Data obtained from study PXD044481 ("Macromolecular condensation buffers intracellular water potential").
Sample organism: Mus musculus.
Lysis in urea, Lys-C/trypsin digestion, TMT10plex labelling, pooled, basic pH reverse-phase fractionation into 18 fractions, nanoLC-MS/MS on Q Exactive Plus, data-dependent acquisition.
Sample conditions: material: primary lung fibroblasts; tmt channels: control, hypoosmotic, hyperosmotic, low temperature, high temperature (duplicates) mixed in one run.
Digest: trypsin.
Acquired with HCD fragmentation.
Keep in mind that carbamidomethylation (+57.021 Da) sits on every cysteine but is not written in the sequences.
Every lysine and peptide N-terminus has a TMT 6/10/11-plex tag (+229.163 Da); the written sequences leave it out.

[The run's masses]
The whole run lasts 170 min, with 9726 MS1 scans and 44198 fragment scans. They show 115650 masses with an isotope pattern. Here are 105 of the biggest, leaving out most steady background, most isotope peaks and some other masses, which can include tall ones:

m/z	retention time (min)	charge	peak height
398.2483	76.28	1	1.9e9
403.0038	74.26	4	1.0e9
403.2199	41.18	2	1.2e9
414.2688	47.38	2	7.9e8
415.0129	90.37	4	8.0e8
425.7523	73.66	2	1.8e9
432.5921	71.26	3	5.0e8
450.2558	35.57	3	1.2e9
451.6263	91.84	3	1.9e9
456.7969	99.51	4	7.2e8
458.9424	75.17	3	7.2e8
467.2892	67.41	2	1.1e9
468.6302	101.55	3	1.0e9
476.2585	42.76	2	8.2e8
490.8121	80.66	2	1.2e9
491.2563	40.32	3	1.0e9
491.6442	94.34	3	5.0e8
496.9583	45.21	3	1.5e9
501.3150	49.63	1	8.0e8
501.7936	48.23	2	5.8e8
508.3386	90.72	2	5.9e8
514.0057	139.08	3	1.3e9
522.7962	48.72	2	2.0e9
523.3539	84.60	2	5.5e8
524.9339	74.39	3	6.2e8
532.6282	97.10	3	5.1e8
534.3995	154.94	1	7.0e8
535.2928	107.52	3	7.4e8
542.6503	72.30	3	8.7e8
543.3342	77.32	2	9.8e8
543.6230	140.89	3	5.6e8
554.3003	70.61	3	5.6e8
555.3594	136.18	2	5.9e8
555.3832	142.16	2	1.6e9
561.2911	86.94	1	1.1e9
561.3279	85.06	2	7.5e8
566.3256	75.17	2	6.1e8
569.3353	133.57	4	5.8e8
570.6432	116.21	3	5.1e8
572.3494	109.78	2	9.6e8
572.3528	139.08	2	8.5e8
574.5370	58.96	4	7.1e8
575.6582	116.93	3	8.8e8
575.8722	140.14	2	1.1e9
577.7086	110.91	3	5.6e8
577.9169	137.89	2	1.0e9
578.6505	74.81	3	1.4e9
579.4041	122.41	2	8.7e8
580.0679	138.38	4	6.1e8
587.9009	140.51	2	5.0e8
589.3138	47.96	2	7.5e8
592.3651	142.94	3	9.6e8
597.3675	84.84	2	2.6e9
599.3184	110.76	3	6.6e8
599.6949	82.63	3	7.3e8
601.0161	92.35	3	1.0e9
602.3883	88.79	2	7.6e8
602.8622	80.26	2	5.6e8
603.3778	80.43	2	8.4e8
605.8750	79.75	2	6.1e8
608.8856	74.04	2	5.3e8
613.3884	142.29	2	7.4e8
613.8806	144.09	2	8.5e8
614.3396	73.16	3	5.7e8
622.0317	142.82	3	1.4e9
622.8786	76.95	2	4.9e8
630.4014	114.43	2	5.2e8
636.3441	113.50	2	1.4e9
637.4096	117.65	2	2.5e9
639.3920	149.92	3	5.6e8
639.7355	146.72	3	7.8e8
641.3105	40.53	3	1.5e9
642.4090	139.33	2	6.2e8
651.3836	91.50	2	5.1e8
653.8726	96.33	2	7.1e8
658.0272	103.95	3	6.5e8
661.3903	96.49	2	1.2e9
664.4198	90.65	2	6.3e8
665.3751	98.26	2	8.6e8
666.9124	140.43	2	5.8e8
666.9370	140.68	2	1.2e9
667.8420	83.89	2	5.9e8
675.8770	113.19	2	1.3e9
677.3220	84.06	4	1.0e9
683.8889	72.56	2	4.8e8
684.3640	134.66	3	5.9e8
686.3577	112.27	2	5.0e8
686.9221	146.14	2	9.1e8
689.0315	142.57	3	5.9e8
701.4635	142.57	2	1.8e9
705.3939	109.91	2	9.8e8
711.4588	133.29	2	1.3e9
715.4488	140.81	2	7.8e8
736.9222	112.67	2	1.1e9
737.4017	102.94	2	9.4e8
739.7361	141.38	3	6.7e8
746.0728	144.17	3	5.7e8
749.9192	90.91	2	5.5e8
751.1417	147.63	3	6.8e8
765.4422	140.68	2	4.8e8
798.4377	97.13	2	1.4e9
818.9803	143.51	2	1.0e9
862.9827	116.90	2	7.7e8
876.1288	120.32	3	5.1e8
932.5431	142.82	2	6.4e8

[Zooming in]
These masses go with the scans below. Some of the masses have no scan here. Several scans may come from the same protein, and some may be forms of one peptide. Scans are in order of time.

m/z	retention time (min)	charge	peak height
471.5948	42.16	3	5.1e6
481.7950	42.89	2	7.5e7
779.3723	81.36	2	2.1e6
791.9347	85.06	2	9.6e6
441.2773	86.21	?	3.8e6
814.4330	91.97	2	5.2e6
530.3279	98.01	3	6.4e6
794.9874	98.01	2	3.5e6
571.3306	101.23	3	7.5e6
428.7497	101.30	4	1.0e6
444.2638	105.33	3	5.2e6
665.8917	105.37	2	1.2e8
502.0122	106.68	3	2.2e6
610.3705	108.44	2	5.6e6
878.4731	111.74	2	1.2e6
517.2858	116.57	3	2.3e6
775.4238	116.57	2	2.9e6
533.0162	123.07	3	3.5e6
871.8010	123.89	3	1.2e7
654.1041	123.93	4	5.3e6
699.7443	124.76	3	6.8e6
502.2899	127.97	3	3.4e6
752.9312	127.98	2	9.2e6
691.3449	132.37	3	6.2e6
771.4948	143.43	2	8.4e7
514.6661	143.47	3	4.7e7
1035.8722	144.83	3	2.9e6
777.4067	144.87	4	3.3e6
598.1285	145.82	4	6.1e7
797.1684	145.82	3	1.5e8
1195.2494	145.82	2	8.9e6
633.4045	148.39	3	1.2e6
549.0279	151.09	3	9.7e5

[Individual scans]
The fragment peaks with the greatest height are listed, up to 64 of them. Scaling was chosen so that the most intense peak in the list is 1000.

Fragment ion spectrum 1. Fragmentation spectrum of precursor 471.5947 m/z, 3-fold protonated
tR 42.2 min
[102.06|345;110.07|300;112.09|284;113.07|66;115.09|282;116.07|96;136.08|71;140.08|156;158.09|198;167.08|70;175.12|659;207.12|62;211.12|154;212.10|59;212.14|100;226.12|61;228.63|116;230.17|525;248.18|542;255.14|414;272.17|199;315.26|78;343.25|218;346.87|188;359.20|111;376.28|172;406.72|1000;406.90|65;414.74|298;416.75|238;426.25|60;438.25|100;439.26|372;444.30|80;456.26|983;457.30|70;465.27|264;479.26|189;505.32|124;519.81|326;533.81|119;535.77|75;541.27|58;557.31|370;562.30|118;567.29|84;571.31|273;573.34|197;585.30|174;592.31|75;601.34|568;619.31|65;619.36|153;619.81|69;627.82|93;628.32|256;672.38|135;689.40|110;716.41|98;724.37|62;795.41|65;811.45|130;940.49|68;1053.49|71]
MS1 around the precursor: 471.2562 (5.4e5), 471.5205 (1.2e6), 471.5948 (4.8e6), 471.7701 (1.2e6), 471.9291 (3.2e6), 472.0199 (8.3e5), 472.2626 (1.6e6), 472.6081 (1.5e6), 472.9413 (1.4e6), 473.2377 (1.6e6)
Assigned peaks: 175.12: y_1 +R; 272.17: y_2 +P; 359.20: y_3 +S; 456.26: y_4 +P; 228.63: y_4 2+; 585.30: y_5 +E; 406.72: y_7 2+ +AR; 535.77: y_9 2+ +EE; 343.25: b_1 +L; 601.34: b_3 +EE; 672.38: b_4 +A; 414.74: b_5 2+ +R; 479.26: b_6 2+ +E; 571.31: b_8 2+ +PS; 158.09: y_1-NH3; 255.14: y_2-NH3; 438.25: y_4-H2O; 567.29: y_5-H2O; 724.37: y_6-NH3; 795.41: y_7-NH3; 1053.49: y_9-NH3; 811.45: b_5-NH3; 940.49: b_6-NH3; 562.30: b_8-H2O 2+; 315.26: a_1; 444.30: a_2; 573.34: a_3; 102.06: imm(E); 112.09: imm(R-NH3); 230.17: whole tag
Possible peptides:
1. LEEAREPSPR (prob. 0.99)
From: Intermembrane lipid transfer protein VPS13A (Vps13a, Q5H8C4)

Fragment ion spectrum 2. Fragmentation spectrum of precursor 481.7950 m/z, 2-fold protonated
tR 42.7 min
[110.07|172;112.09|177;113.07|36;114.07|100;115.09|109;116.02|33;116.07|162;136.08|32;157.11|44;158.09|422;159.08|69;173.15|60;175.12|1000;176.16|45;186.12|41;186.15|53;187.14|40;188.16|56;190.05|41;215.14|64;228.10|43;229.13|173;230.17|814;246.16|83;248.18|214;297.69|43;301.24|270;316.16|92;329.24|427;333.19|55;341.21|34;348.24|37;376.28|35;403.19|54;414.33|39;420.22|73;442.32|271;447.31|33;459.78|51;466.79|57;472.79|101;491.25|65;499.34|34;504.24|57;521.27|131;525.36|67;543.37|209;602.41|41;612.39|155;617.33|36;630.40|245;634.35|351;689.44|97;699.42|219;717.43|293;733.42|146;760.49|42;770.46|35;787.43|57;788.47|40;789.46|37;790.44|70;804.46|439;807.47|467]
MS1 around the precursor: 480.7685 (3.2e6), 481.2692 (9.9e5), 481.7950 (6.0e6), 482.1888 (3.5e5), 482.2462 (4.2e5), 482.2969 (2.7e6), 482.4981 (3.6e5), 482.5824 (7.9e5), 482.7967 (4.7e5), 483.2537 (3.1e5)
Assigned peaks: 175.12: y_1 +R; 246.16: y_2 +A; 333.19: y_3 +S; 420.22: y_4 +S; 634.35: y_6 +TL; 329.24: b_1 +V; 543.37: b_3 +TL; 630.40: b_4 +S; 717.43: b_5 +S; 788.47: b_6 +A; 157.11: y_1-H2O; 158.09: y_1-NH3; 229.13: y_2-NH3; 316.16: y_3-NH3; 403.19: y_4-NH3; 617.33: y_6-NH3; 525.36: b_3-H2O; 612.39: b_4-H2O; 699.42: b_5-H2O; 770.46: b_6-H2O; 301.24: a_1; 602.41: a_4; 689.44: a_5; 472.79: precursor-H2O 2+; 159.08: internal-SA; 187.14: internal-TL-CO; 215.14: internal-TL; 112.09: imm(R-NH3); 230.17: whole tag
Possible peptides:
1. VTLSSAR (prob. 0.70)
2. TVLSSAR (prob. 0.05)

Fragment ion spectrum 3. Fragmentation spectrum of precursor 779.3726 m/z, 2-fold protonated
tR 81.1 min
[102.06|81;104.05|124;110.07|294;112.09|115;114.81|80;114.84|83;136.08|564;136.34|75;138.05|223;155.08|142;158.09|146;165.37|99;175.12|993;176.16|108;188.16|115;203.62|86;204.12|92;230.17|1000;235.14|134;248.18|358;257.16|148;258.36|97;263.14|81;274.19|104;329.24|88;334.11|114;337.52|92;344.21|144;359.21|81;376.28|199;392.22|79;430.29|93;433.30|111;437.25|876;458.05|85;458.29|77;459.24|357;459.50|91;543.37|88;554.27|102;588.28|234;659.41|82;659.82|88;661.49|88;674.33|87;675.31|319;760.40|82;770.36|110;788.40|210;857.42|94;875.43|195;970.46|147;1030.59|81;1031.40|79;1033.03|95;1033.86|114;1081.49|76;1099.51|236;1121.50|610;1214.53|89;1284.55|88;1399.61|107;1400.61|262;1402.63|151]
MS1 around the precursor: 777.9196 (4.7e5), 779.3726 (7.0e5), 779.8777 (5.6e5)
Assigned peaks: 175.12: y_1 +R; 274.19: y_2 +V; 437.25: y_3 +Y; 970.46: y_8; 1099.51: y_9 +E; 1214.53: y_10 +D; 344.21: b_1 +N; 459.24: b_2 +D; 588.28: b_3 +E; 675.31: b_4 +S; 788.40: b_5 +L; 875.43: b_6 +S; 1121.50: b_8 +MD; 1284.55: b_9 +Y; 158.09: y_1-NH3; 257.16: y_2-NH3; 1081.49: y_9-H2O; 857.42: b_6-H2O; 760.40: a_5; 235.14: internal-YV-CO; 263.14: internal-YV; 334.11: internal-SMD; 102.06: imm(E); 104.05: imm(M); 112.09: imm(R-NH3); 136.08: imm(Y); 230.17: whole tag
Possible peptides:
1. NDESLSMDYVR (prob. 0.99)
From: Intermembrane lipid transfer protein VPS13A (Vps13a, Q5H8C4)

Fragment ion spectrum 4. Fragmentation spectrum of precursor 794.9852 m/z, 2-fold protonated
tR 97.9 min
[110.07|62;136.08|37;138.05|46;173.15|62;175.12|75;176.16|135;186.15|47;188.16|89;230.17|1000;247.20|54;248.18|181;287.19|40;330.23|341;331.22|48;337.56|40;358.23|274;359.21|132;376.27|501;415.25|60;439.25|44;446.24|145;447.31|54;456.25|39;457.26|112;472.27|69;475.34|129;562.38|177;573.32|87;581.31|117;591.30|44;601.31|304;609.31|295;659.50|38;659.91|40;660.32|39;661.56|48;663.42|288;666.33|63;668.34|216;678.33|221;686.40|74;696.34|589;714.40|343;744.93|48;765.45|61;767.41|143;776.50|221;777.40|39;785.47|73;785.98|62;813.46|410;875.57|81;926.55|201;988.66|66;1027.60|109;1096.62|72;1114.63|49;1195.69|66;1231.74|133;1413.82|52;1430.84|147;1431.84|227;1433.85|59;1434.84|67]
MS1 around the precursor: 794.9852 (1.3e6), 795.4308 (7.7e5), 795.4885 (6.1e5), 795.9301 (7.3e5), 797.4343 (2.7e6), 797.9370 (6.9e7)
Assigned peaks: 376.27: y_1 +K; 475.34: y_2 +V; 562.38: y_3 +S; 663.42: y_4 +T; 776.50: y_5 +I; 875.57: y_6 +V; 988.66: y_7 +L; 1231.74: y_10 +GGE; 358.23: b_1 +Q; 415.25: b_2 +G; 472.27: b_3 +G; 601.31: b_4 +E; 714.40: b_5 +L; 813.46: b_6 +V; 926.55: b_7 +I; 1027.60: b_8 +T; 1114.63: b_9 +S; 1096.62: b_9-H2O; 1195.69: b_10-H2O; 330.23: a_1; 573.32: a_4; 686.40: a_5; 785.47: a_6; 785.98: precursor-H2O 2+; 230.17: whole tag
Possible peptides:
1. QGGELVITSVK (prob. 0.99)
From: Secreted frizzled-related protein 2 (Sfrp2, P97299)

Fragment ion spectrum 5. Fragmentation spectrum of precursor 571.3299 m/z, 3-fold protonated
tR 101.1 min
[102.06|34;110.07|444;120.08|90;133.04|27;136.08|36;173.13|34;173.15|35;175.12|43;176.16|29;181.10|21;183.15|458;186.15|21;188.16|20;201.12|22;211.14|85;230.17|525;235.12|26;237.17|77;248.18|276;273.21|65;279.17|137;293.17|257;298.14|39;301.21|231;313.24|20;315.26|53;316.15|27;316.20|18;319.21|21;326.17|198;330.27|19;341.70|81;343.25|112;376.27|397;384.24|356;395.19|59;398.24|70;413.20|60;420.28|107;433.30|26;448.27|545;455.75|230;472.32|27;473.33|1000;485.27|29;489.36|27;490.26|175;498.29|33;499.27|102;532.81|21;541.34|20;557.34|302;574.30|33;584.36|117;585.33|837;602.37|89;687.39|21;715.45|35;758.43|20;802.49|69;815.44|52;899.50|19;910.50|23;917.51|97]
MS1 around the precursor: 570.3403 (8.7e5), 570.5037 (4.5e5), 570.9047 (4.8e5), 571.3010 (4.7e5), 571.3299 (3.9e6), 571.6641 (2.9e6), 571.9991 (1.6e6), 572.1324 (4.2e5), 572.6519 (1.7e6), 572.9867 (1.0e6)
Assigned peaks: 376.27: y_1 +K; 473.33: y_2 +P; 237.17: y_2 2+; 602.37: y_3 +E; 715.45: y_4 +L; 802.49: y_5 +S; 917.51: y_6 +D; 301.21: b_1 +A; 448.27: b_2 +F; 585.33: b_3 +H; 293.17: b_3 2+; 341.70: b_4 2+ +P; 398.24: b_5 2+ +I; 910.50: b_6 +D; 455.75: b_6 2+; 499.27: b_7 2+ +S; 584.36: y_3-H2O; 899.50: y_6-H2O; 490.26: b_7-H2O 2+; 273.21: a_1; 420.28: a_2; 557.34: a_3; 173.13: internal-SL-CO; 183.15: internal-PI-CO; 201.12: internal-SL; 211.14: internal-PI; 235.12: internal-HP; 298.14: internal-IDS-H2O; 316.15: internal-IDS; 326.17: internal-PID; 413.20: internal-PIDS; 102.06: imm(E); 110.07: imm(H); 120.08: imm(F); 230.17: whole tag
Possible peptides:
1. AFHPIDSLEPK (prob. 0.99)
From: AP-3 complex subunit beta-1 (Ap3b1, Q9Z1T1)

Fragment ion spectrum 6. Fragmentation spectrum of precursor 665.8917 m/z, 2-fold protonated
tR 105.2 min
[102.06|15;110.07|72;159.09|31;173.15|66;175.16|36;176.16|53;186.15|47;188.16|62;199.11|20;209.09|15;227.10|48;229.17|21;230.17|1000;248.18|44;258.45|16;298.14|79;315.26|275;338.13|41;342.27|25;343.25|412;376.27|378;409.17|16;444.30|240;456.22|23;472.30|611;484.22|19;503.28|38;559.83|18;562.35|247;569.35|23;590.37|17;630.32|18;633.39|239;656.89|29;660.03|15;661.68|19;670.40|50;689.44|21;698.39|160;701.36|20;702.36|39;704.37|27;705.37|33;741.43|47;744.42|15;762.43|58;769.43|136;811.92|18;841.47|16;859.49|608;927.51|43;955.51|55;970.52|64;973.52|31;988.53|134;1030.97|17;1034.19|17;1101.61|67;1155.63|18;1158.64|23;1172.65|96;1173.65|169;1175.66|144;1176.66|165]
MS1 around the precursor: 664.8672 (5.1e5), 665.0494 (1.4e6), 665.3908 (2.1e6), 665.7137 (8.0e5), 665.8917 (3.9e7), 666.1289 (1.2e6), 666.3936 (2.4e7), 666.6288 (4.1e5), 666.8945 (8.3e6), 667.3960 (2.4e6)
Assigned peaks: 376.27: y_1 +K; 562.35: y_2 +W; 633.39: y_3 +A; 762.43: y_4 +E; 859.49: y_5 +P; 988.53: y_6 +E; 343.25: b_1 +L; 472.30: b_2 +E; 569.35: b_3 +P; 698.39: b_4 +E; 769.43: b_5 +A; 955.51: b_6 +W; 744.42: y_4-H2O; 841.47: y_5-H2O; 970.52: y_6-H2O; 315.26: a_1; 444.30: a_2; 670.40: a_4; 741.43: a_5; 927.51: a_6; 656.89: precursor-H2O 2+; 199.11: internal-EP-CO; 209.09: internal-EP-H2O; 227.10: internal-EP; 298.14: internal-PEA; 484.22: internal-PEAW; 102.06: imm(E); 159.09: imm(W); 230.17: whole tag
Possible peptides:
1. LEPEAWK (prob. 0.99)
From: Phosphatidylinositol transfer protein alpha isoform (Pitpna, P53810)

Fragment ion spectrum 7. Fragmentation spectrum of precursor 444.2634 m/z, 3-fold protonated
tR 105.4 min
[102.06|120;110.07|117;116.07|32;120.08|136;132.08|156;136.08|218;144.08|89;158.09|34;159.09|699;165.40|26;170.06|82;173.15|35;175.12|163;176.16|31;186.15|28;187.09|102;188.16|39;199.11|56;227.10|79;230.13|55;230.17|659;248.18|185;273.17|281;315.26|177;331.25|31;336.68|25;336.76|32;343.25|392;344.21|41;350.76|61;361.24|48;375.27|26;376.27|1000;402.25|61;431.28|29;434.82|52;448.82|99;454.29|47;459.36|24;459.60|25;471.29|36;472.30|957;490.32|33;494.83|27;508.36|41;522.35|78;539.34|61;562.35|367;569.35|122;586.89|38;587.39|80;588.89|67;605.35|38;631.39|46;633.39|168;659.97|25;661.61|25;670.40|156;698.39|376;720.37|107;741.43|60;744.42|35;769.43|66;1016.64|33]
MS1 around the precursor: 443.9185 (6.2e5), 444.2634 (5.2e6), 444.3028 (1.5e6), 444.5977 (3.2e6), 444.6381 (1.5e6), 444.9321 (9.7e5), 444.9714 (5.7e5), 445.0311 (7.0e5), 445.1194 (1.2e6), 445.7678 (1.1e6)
The same neutral mass as scan 6, in a different charge state and at about the same time. Shared peaks include that scan's b_1, b_2, b_3, b_4, b_5, y_1, y_2 and y_3.
Assigned peaks: 376.27: y_1 +K; 562.35: y_2 +W; 633.39: y_3 +A; 343.25: b_1 +L; 472.30: b_2 +E; 569.35: b_3 +P; 698.39: b_4 +E; 769.43: b_5 +A; 273.17: y_2-NH3 2+; 744.42: y_4-H2O; 454.29: b_2-H2O; 315.26: a_1; 670.40: a_4; 741.43: a_5; 199.11: internal-EP-CO; 227.10: internal-EP; 102.06: imm(E); 159.09: imm(W); 230.17: whole tag
Possible peptides:
1. LEPEAWK (prob. 0.99)
From: Phosphatidylinositol transfer protein alpha isoform (Pitpna, P53810)

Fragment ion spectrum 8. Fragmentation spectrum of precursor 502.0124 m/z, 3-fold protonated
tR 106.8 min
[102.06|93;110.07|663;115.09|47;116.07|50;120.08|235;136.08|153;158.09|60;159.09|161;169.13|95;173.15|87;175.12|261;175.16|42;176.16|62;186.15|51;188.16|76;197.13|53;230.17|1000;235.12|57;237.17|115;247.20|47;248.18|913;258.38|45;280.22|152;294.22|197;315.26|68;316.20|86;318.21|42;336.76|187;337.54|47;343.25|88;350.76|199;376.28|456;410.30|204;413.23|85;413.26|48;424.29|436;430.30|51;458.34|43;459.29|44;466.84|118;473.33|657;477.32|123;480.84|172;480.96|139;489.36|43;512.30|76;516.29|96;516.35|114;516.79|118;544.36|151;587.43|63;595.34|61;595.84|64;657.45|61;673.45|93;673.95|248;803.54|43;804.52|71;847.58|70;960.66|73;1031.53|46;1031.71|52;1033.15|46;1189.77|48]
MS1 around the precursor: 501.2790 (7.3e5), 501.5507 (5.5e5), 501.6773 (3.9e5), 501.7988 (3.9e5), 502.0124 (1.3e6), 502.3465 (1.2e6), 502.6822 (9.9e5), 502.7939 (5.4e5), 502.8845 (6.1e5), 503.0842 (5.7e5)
Assigned peaks: 376.28: y_1 +K; 473.33: y_2 +P; 237.17: y_2 2+; 544.36: y_3 +A; 657.45: y_4 +L; 804.52: y_5 +F; 587.43: b_1 +K; 294.22: b_1 2+; 350.76: b_2 2+ +I; 847.58: b_3 +F; 424.29: b_3 2+; 960.66: b_4 +L; 480.84: b_4 2+; 516.35: b_5 2+ +A; 120.08: imm(F); 230.17: whole tag
Possible peptides:
1. KIFLAPK (prob. 0.95)
From: AP-3 complex subunit beta-1 (Ap3b1, Q9Z1T1) (or a close relative)

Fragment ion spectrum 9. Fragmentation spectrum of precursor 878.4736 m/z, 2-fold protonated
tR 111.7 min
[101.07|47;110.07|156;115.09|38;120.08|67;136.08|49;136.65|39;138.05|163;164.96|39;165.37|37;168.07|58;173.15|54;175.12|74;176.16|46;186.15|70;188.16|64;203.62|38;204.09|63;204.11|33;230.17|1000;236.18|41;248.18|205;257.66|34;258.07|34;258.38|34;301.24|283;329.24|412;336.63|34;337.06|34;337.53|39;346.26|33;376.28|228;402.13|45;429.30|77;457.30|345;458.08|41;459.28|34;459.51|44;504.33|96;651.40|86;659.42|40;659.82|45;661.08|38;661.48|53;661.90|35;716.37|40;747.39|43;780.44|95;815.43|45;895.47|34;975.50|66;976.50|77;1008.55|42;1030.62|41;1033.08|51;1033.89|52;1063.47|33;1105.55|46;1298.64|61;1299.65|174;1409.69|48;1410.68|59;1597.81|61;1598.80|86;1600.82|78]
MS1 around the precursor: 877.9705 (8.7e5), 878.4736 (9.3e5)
Assigned peaks: 376.28: y_1 +K; 504.33: y_2 +Q; 651.40: y_3 +F; 780.44: y_4 +E; 976.50: b_6; 1105.55: b_7 +E; 101.07: imm(Q); 120.08: imm(F); 230.17: whole tag
Possible peptides:
1. IIEM(+15.99)M(+15.99)PEFQK (prob. 0.90)
From: Cytosolic 5'-nucleotidase 3A (Nt5c3a, Q9D020)

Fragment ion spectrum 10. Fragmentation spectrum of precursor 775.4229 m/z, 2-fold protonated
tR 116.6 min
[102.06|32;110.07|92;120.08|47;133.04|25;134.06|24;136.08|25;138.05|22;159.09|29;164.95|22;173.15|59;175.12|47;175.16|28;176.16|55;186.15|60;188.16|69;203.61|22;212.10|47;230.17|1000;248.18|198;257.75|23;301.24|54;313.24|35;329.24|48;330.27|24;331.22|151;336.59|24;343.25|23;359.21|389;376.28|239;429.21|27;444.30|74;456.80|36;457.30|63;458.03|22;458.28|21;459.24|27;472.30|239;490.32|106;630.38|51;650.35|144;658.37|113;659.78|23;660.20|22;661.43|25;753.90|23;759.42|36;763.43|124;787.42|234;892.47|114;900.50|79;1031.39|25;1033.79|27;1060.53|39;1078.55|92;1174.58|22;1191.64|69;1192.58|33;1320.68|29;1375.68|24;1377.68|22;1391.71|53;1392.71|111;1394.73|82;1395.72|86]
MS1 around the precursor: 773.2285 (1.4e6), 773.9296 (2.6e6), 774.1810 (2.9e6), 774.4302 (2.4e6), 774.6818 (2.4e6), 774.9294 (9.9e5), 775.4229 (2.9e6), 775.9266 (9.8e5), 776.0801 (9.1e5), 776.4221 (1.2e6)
Assigned peaks: 376.28: y_1 +K; 490.32: y_2 +N; 650.35: y_3 +C; 763.43: y_4 +L; 892.47: y_5 +E; 1078.55: y_6 +W; 1191.64: y_7 +L; 359.21: b_1 +E; 472.30: b_2 +L; 658.37: b_3 +W; 787.42: b_4 +E; 900.50: b_5 +L; 1060.53: b_6 +C; 1174.58: b_7 +N; 331.22: a_1; 444.30: a_2; 630.38: a_3; 759.42: a_4; 429.21: internal-LWE; 102.06: imm(E); 133.04: imm(C(cam)); 159.09: imm(W); 230.17: whole tag
Possible peptides:
1. ELWELCNK (prob. 0.99)
From: Palmitoyltransferase ZDHHC21 (Zdhhc21, Q9D270)

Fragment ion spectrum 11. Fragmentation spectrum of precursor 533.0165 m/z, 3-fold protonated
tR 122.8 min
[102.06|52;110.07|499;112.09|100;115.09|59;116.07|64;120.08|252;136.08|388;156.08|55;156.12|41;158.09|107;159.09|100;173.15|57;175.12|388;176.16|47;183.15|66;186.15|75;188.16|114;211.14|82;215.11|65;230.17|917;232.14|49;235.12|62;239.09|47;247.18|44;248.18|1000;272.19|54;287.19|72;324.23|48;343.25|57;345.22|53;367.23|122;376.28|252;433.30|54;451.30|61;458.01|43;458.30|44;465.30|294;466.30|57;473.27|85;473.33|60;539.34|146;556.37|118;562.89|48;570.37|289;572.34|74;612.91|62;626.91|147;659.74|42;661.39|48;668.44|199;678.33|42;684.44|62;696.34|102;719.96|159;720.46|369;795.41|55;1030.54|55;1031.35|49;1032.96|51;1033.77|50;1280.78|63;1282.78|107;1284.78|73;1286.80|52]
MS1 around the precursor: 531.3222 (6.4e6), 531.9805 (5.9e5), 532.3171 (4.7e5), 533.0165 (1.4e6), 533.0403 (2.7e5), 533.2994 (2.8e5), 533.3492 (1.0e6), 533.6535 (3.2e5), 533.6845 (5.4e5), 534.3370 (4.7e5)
Assigned peaks: 175.12: y_1 +R; 232.14: y_2 +G; 345.22: y_3 +I; 458.30: y_4 +I; 668.44: y_6 +PI; 562.89: y_8 2+ +VK; 287.19: b_1 +G; 473.27: b_2 +W; 572.34: b_3 +V; 465.30: b_4 2+ +K; 570.37: b_6 2+ +PI; 626.91: b_7 2+ +I; 158.09: y_1-NH3; 215.11: y_2-NH3; 324.23: internal-PII; 112.09: imm(R-NH3); 159.09: imm(W); 230.17: whole tag
Possible peptides:
1. GWVKPIIIGR (prob. 0.99)
From: Isocitrate dehydrogenase [NADP] cytoplasmic (Idh1, O88844)

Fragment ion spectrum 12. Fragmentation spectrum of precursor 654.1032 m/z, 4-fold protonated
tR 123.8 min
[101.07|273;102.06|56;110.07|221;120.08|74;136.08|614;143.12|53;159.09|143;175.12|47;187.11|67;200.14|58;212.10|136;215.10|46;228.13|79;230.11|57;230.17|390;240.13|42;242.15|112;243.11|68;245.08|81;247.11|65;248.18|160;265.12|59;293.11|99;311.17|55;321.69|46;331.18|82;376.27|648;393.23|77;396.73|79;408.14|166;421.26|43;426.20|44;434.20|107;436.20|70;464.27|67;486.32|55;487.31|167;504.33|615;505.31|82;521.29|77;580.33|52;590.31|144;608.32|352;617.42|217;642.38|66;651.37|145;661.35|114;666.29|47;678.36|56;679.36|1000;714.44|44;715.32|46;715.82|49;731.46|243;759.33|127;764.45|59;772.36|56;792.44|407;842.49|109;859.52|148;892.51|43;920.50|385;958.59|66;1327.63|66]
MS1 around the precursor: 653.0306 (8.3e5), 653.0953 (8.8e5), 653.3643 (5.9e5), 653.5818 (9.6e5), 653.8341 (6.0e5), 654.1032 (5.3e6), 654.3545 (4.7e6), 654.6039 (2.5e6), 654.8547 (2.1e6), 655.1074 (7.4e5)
Assigned peaks: 376.27: y_1 +K; 504.33: y_2 +Q; 617.42: y_3 +L; 731.46: y_4 +N; 859.52: y_5 +Q; 958.59: y_6 +V; 393.23: b_1 +Y; 464.27: b_2 +A; 521.29: b_3 +G; 608.32: b_4 +S; 679.36: b_5 +A; 792.44: b_6 +L; 920.50: b_7 +Q; 1327.63: b_10 +YED; 486.32: y_2-H2O; 487.31: y_2-NH3; 714.44: y_4-NH3; 842.49: y_5-NH3; 590.31: b_4-H2O; 661.35: b_5-H2O; 580.33: a_4; 651.37: a_5; 764.45: a_6; 892.51: a_7; 187.11: internal-DV-CO; 200.14: internal-VQ-CO; 212.10: internal-GTA-H2O; 215.10: internal-DV; 228.13: internal-VQ; 230.11: internal-GTA; 242.15: internal-LQ; 243.11: internal-QN; 245.08: internal-ED; 265.12: internal-YE-CO; 293.11: internal-YE; 408.14: internal-YED; 101.07: imm(Q); 102.06: imm(E); 136.08: imm(Y); 230.17: whole tag
Possible peptides:
1. YAGSALQYEDVGTAVQNLQK (prob. 0.99)
From: Vacuolar protein sorting-associated protein VTA1 homolog (Vta1, Q9CR26)

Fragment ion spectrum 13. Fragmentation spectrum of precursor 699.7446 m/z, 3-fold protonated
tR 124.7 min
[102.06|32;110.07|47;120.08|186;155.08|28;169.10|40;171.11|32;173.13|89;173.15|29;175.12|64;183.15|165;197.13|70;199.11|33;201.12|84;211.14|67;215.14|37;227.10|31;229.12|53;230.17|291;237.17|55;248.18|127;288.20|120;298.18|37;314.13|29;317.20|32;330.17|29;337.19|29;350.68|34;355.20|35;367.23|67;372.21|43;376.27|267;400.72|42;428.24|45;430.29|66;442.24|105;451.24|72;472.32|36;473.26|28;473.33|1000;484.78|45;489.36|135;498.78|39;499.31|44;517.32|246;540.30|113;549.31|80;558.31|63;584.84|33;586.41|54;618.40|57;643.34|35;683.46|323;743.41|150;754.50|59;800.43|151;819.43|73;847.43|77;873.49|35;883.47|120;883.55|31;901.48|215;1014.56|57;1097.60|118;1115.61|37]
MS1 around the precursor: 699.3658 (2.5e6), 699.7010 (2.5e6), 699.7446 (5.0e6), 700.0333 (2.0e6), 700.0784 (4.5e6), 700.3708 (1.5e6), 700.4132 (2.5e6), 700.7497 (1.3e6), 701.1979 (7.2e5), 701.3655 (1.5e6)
Assigned peaks: 376.27: y_1 +K; 473.33: y_2 +P; 237.17: y_2 2+; 586.41: y_3 +L; 683.46: y_4 +P; 754.50: y_5 +A; 883.55: y_6 +E; 317.20: b_1 +S; 430.29: b_2 +L; 517.32: b_3 +S; 743.41: b_5 +PE; 800.43: b_6 +G; 901.48: b_7 +T; 1014.56: b_8 +L; 1115.61: b_9 +T; 499.31: b_3-H2O; 883.47: b_7-H2O; 1097.60: b_9-H2O; 873.49: a_7; 169.10: internal-AP; 173.13: internal-LS-CO; 183.15: internal-PL-CO; 197.13: internal-TL-H2O; 199.11: internal-PE-CO; 201.12: internal-LS; 211.14: internal-PL; 215.14: internal-TL; 227.10: internal-PE; 229.12: internal-VE; 298.18: internal-LSP; 314.13: internal-SPE; 330.17: internal-TVE; 102.06: imm(E); 230.17: whole tag
Possible peptides:
1. SLSPEGTLTVEAPLPK (prob. 0.99)
From: Heat shock protein beta-1 (Hspb1, P14602)

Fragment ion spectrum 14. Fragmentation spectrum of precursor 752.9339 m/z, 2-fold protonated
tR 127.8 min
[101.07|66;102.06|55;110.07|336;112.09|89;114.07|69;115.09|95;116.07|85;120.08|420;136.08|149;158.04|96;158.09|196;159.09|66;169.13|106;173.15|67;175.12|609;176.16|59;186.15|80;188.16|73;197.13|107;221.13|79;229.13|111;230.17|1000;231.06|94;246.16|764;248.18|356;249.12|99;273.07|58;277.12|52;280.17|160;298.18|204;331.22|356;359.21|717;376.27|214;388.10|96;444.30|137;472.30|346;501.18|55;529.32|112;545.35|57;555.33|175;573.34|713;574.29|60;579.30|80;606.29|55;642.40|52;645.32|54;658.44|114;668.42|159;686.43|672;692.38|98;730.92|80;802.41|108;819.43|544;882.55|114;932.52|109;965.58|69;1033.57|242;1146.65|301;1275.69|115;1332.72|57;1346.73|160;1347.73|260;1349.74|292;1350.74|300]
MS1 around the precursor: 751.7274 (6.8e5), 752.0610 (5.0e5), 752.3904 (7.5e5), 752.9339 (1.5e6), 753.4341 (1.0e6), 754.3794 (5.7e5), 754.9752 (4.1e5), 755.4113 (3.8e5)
Assigned peaks: 175.12: y_1 +R; 246.16: y_2 +A; 819.43: y_7; 932.52: y_8 +I; 1033.57: y_9 +T; 1146.65: y_10 +I; 359.21: b_1 +E; 472.30: b_2 +I; 573.34: b_3 +T; 686.43: b_4 +I; 882.55: b_6 +PV; 158.09: y_1-NH3; 229.13: y_2-NH3; 606.29: y_5-NH3; 802.41: y_7-NH3; 555.33: b_3-H2O; 668.42: b_4-H2O; 965.58: b_7-H2O; 331.22: a_1; 444.30: a_2; 545.35: a_3; 658.44: a_4; 169.13: internal-PV-CO; 197.13: internal-PV; 221.13: internal-TF-CO; 249.12: internal-TF; 277.12: internal-FE; 280.17: internal-PVT-H2O; 298.18: internal-PVT; 574.29: internal-PVTFE; 645.32: internal-PVTFEA; 102.06: imm(E); 112.09: imm(R-NH3); 120.08: imm(F); 230.17: whole tag
Possible peptides:
1. EITIPVTFEAR (prob. 0.99)
From: Heat shock protein beta-1 (Hspb1, P14602)

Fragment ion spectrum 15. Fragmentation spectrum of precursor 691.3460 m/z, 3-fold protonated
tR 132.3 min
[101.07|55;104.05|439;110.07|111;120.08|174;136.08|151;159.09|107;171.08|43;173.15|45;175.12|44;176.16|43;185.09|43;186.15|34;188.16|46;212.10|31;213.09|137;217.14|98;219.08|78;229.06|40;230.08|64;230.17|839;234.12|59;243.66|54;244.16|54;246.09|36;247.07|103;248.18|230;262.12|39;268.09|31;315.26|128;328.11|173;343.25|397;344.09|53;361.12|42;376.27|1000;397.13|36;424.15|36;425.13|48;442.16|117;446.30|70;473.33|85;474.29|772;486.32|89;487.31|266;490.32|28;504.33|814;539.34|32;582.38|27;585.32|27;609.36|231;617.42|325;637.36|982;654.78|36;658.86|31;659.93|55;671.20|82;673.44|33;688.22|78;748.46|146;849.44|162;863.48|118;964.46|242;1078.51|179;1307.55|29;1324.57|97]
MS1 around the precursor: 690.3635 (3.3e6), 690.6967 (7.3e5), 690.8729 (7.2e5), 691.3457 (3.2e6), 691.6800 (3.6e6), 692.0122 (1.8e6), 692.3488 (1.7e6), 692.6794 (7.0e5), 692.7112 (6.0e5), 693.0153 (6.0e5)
Assigned peaks: 376.27: y_1 +K; 504.33: y_2 +Q; 617.42: y_3 +L; 748.46: y_4 +M; 863.48: y_5 +D; 343.25: b_1 +L; 474.29: b_2 +M; 637.36: b_3 +Y; 849.44: b_5 +PD; 964.46: b_6 +D; 1078.51: b_7 +N; 1324.57: b_9 +MD; 486.32: y_2-H2O; 487.31: y_2-NH3; 244.16: y_2-NH3 2+; 1307.55: b_9-NH3; 315.26: a_1; 446.30: a_2; 609.36: a_3; 185.09: internal-PD-CO; 213.09: internal-PD; 219.08: internal-MD-CO; 230.08: internal-DN; 246.09: internal-NM; 247.07: internal-MD; 328.11: internal-PDD; 361.12: internal-DNM; 442.16: internal-PDDN; 688.22: internal-PDDNMD; 101.07: imm(Q); 104.05: imm(M); 136.08: imm(Y); 230.17: whole tag
Possible peptides:
1. LMYPDDNMDMLQK (prob. 0.99)
From: Ankyrin repeat and LEM domain-containing protein 2 (Ankle2, Q6P1H6)

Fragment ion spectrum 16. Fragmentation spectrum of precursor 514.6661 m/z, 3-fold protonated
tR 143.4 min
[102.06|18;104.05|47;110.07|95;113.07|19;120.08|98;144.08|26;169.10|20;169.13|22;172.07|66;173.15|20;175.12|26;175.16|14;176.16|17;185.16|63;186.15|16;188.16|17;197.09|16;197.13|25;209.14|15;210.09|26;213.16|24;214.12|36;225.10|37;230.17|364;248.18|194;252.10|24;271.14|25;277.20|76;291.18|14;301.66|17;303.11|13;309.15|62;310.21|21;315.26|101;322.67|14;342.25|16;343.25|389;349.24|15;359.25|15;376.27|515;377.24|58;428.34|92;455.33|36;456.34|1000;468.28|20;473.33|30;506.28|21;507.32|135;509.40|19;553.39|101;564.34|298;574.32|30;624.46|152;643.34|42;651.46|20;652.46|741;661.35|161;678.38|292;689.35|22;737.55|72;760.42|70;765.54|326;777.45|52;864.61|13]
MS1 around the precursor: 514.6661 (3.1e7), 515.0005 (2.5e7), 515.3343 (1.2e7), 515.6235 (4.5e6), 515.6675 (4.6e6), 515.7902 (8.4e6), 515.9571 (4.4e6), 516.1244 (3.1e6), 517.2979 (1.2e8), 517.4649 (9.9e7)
Assigned peaks: 376.27: y_1 +K; 507.32: y_2 +M; 564.34: y_3 +G; 678.38: y_4 +N; 777.45: y_5 +V; 343.25: b_1 +L; 456.34: b_2 +I; 553.39: b_3 +P; 652.46: b_4 +V; 765.54: b_5 +L; 864.61: b_6 +V; 359.25: y_1-NH3; 661.35: y_4-NH3; 760.42: y_5-NH3; 315.26: a_1; 428.34: a_2; 624.46: a_4; 737.55: a_5; 144.08: internal-NG-CO; 169.13: internal-PV-CO; 172.07: internal-NG; 185.16: internal-VL-CO; 197.13: internal-PV; 213.16: internal-VL; 214.12: internal-VN; 271.14: internal-VNG; 303.11: internal-NGM; 310.21: internal-IPV; 104.05: imm(M); 230.17: whole tag
Possible peptides:
1. LIPVLVNGMK (prob. 0.99)
From: Transportin-1 (Tnpo1, Q8BFY9)

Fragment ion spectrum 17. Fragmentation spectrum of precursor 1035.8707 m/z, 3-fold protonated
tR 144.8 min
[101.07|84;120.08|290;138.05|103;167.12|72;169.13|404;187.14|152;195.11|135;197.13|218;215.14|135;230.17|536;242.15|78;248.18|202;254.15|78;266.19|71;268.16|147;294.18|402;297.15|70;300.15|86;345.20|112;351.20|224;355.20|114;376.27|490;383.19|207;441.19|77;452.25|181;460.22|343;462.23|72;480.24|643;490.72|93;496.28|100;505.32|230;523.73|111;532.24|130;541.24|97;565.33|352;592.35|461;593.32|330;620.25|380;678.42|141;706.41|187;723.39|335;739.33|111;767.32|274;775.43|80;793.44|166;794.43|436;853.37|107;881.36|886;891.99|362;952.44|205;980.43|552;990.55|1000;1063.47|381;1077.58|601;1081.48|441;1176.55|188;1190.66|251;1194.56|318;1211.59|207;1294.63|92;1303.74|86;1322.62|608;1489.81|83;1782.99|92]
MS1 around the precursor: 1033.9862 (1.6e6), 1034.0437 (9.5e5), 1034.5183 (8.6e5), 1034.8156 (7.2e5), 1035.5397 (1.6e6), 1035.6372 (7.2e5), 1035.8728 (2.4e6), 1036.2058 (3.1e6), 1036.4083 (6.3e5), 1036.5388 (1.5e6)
Assigned peaks: 376.27: y_1 +K; 505.32: y_2 +E; 592.35: y_3 +S; 723.39: y_4 +M; 794.43: y_5 +A; 990.55: y_7 +PV; 1077.58: y_8 +S; 1190.66: y_9 +L; 1303.74: y_10 +L; 1489.81: y_12 +GE; 1782.99: y_15 +PPV; 891.99: y_15 2+; 345.20: b_1 +D; 460.22: b_2 +D; 620.25: b_3 +C; 767.32: b_4 +F; 881.36: b_5 +N; 980.43: b_6 +V; 1081.48: b_7 +T; 1194.56: b_8 +L; 1322.62: b_9 +Q; 1063.47: b_7-H2O; 1176.55: b_8-H2O; 739.33: a_4; 853.37: a_5; 952.44: a_6; 1294.63: a_9; 167.12: internal-PP-CO; 169.13: internal-PV-CO; 187.14: internal-TL-CO; 195.11: internal-PP; 197.13: internal-PV; 215.14: internal-TL; 242.15: internal-LQ; 254.15: internal-PVG; 268.16: internal-PVA; 294.18: internal-PPV; 300.15: internal-GEL; 351.20: internal-PPVG; 355.20: internal-SPVA; 383.19: internal-PVGE; 462.23: internal-FNVT; 480.24: internal-PPVGE; 496.28: internal-PVGEL; 593.32: internal-PPVGEL; 101.07: imm(Q); 120.08: imm(F); 230.17: whole tag
Possible peptides:
1. DDCFNVTLQPPVGELLSPVAMSEK via the M+1 peak (prob. 0.99)
From: AP-3 complex subunit beta-1 (Ap3b1, Q9Z1T1)

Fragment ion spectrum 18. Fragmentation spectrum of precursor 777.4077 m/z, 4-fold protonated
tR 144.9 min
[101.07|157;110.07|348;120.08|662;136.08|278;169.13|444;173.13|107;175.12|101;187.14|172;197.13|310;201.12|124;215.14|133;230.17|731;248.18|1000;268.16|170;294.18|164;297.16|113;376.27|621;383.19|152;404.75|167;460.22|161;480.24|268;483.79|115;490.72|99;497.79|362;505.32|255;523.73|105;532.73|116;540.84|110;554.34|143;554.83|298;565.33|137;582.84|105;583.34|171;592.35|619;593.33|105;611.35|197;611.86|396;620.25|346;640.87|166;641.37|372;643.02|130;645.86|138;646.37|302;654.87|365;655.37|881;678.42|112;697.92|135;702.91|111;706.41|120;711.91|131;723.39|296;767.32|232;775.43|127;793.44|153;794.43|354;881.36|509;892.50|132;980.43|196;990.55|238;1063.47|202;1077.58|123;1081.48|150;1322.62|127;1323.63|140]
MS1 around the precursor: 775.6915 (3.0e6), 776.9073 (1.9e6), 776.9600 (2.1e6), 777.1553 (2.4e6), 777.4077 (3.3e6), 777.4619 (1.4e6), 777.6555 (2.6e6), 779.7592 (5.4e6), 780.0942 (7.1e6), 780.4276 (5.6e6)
Assigned peaks: 376.27: y_1 +K; 505.32: y_2 +E; 592.35: y_3 +S; 723.39: y_4 +M; 794.43: y_5 +A; 990.55: y_7 +PV; 1077.58: y_8 +S; 460.22: b_2 +DD; 620.25: b_3 +C; 767.32: b_4 +F; 881.36: b_5 +N; 980.43: b_6 +V; 1081.48: b_7 +T; 1322.62: b_9 +LQ; 1063.47: b_7-H2O; 268.16: internal-PVA; 294.18: internal-PPV; 383.19: internal-PVGE; 480.24: internal-PPVGE; 593.33: internal-PPVGEL; 101.07: imm(Q); 120.08: imm(F); 230.17: whole tag; 1323.63: b_9 iso1
Possible peptides:
1. DDCFNVTLQPPVGELLSPVAMSEK via the M+2 peak (prob. 0.99)
From: AP-3 complex subunit beta-1 (Ap3b1, Q9Z1T1)

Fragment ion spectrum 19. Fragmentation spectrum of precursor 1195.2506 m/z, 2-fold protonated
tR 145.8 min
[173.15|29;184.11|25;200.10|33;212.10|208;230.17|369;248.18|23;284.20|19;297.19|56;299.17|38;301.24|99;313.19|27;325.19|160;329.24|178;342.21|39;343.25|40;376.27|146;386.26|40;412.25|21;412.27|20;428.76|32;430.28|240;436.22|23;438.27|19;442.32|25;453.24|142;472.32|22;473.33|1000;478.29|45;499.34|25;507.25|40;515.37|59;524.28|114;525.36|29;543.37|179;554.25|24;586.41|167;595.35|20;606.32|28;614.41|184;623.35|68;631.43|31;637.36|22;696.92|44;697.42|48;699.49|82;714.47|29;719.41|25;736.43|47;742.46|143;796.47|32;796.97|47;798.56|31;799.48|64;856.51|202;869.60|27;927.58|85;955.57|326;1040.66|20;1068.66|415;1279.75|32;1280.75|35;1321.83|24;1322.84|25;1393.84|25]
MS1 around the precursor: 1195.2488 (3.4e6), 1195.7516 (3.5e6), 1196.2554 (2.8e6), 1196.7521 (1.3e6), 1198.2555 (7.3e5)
Assigned peaks: 376.27: y_1 +K; 473.33: y_2 +P; 586.41: y_3 +L; 699.49: y_4 +L; 798.56: y_5 +V; 869.60: y_6 +A; 1321.83: y_10; 329.24: b_1 +V; 430.28: b_2 +T; 543.37: b_3 +I; 614.41: b_4 +A; 742.46: b_5 +Q; 799.48: b_6 +G; 856.51: b_7 +G; 955.57: b_8 +V; 1068.66: b_9 +L; 1279.75: b_11 +PN; 412.27: b_2-H2O; 525.36: b_3-H2O; 301.24: a_1; 515.37: a_3; 714.47: a_5; 927.58: a_8; 1040.66: a_9; 184.11: internal-PN-CO; 200.10: internal-AQ; 212.10: internal-PN; 284.20: internal-AVL; 299.17: internal-QAV; 313.19: internal-IAQ; 325.19: internal-LPN; 412.25: internal-IQAV; 438.27: internal-LPNI; 453.24: internal-PNIQ; 524.28: internal-PNIQA; 623.35: internal-PNIQAV; 230.17: whole tag; 1280.75: b_11 iso1; 1322.84: y_10 iso1
Possible peptides:
1. VTIAQGGVLPNIQAVLLPK (prob. 0.99)
From: Histone H2AX (H2ax, P27661) (or a close relative)

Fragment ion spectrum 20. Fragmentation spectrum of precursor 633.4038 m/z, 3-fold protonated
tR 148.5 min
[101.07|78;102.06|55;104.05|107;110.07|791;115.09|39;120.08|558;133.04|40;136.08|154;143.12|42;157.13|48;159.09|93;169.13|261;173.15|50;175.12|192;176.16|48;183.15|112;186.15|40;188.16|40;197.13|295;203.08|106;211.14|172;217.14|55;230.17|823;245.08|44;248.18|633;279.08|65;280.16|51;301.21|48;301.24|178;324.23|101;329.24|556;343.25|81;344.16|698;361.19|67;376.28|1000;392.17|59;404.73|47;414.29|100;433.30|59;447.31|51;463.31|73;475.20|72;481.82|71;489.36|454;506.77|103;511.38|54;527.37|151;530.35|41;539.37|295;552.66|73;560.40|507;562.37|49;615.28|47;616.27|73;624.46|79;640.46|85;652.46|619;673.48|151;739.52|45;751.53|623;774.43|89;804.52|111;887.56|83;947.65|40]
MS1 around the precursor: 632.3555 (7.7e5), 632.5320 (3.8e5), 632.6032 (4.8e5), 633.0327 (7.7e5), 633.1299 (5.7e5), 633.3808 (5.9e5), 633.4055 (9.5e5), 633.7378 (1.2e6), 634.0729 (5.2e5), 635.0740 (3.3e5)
Assigned peaks: 376.28: y_1 +K; 489.36: y_2 +I; 560.40: y_3 +A; 673.48: y_4 +L; 804.52: y_5 +M; 329.24: b_1 +V; 539.37: b_3 +PI; 652.46: b_4 +I; 751.53: b_5 +V; 947.65: b_7 +PV; 887.56: y_6-CH4SO; 301.24: a_1; 511.38: a_3; 624.46: a_4; 324.23: internal-PII; 344.16: internal-PVM(+15.99); 392.17: internal-M(+15.99)ML; 475.20: internal-PVM(+15.99)M; 104.05: imm(M); 230.17: whole tag
Possible peptides:
1. VPIIVPVM(+15.99)MLAIK (prob. 0.90)
2. VPIIVPVMM(+15.99)LAIK (prob. 0.05)
From: AP-3 complex subunit beta-1 (Ap3b1, Q9Z1T1)

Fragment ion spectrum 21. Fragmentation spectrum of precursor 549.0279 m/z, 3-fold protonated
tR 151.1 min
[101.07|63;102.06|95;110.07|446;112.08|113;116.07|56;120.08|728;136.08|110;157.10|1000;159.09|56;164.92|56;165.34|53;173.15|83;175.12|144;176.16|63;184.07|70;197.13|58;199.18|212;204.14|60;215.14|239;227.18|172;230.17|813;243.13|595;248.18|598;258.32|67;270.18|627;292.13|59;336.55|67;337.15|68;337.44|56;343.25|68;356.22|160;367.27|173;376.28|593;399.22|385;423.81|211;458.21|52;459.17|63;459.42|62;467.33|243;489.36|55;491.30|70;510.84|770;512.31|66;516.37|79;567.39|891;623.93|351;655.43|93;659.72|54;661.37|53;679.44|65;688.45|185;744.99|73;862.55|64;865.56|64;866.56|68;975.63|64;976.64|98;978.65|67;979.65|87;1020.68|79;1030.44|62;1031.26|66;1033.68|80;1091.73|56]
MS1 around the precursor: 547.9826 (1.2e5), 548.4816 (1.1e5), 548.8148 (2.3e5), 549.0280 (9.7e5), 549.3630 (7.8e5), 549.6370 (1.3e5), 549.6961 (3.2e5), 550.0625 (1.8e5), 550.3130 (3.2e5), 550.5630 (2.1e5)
Assigned peaks: no ion series assigned
Possible peptides: unassigned

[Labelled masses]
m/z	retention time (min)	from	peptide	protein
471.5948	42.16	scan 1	LEEAREPSPR	Vps13a
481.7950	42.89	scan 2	VTLSSAR (uncertain)	-
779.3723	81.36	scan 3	NDESLSMDYVR	Vps13a
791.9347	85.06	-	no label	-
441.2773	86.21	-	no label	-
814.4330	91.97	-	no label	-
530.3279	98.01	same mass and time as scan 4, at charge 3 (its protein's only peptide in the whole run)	QGGELVITSVK	Sfrp2 (rests on one peptide)
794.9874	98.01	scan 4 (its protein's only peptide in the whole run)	QGGELVITSVK	Sfrp2 (rests on one peptide)
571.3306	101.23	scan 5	AFHPIDSLEPK	Ap3b1
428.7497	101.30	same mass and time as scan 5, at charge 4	AFHPIDSLEPK	Ap3b1
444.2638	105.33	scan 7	LEPEAWK	Pitpna
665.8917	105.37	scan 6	LEPEAWK	Pitpna
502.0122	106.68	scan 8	KIFLAPK	Ap3b1 (or a close relative)
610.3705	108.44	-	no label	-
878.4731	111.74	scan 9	IIEM(+15.99)M(+15.99)PEFQK	Nt5c3a
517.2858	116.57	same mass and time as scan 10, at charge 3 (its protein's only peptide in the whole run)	ELWELCNK	Zdhhc21 (rests on one peptide)
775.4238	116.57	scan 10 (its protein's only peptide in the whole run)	ELWELCNK	Zdhhc21 (rests on one peptide)
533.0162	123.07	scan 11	GWVKPIIIGR	Idh1
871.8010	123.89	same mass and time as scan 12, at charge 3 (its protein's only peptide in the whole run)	YAGSALQYEDVGTAVQNLQK	Vta1 (rests on one peptide)
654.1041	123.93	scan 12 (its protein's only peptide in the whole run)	YAGSALQYEDVGTAVQNLQK	Vta1 (rests on one peptide)
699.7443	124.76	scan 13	SLSPEGTLTVEAPLPK	Hspb1
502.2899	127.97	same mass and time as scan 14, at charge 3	EITIPVTFEAR	Hspb1
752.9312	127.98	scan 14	EITIPVTFEAR	Hspb1
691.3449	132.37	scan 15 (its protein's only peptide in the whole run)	LMYPDDNMDMLQK	Ankle2 (rests on one peptide)
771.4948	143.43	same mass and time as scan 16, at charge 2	LIPVLVNGMK	Tnpo1
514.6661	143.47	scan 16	LIPVLVNGMK	Tnpo1
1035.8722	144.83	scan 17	DDCFNVTLQPPVGELLSPVAMSEK via the M+1 peak	Ap3b1
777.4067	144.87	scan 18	DDCFNVTLQPPVGELLSPVAMSEK via the M+2 peak	Ap3b1
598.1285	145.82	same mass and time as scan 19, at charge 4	VTIAQGGVLPNIQAVLLPK	H2ax (or a close relative)
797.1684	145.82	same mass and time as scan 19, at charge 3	VTIAQGGVLPNIQAVLLPK	H2ax (or a close relative)
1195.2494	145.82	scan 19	VTIAQGGVLPNIQAVLLPK	H2ax (or a close relative)
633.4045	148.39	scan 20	VPIIVPVM(+15.99)MLAIK (site uncertain)	Ap3b1
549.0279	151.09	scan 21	no label	-

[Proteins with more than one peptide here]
- Scans 1 and 3: 2 peptides of Intermembrane lipid transfer protein VPS13A (Vps13a, Q5H8C4). These scans cover residues 1904-1914 and 3156-3165 of its 3166 residues.
- Scans 5, 8, 17, 18 and 20: 4 peptides of AP-3 complex subunit beta-1 (Ap3b1, Q9Z1T1). These scans cover residues 144-156, 597-603, 943-953 and 979-1002 of its 1105 residues. 1 of the peptides could also come from a close relative.
- Scans 13 and 14: 2 peptides of Heat shock protein beta-1 (Hspb1, P14602). These scans cover residues 160-175 and 182-192 of its 209 residues.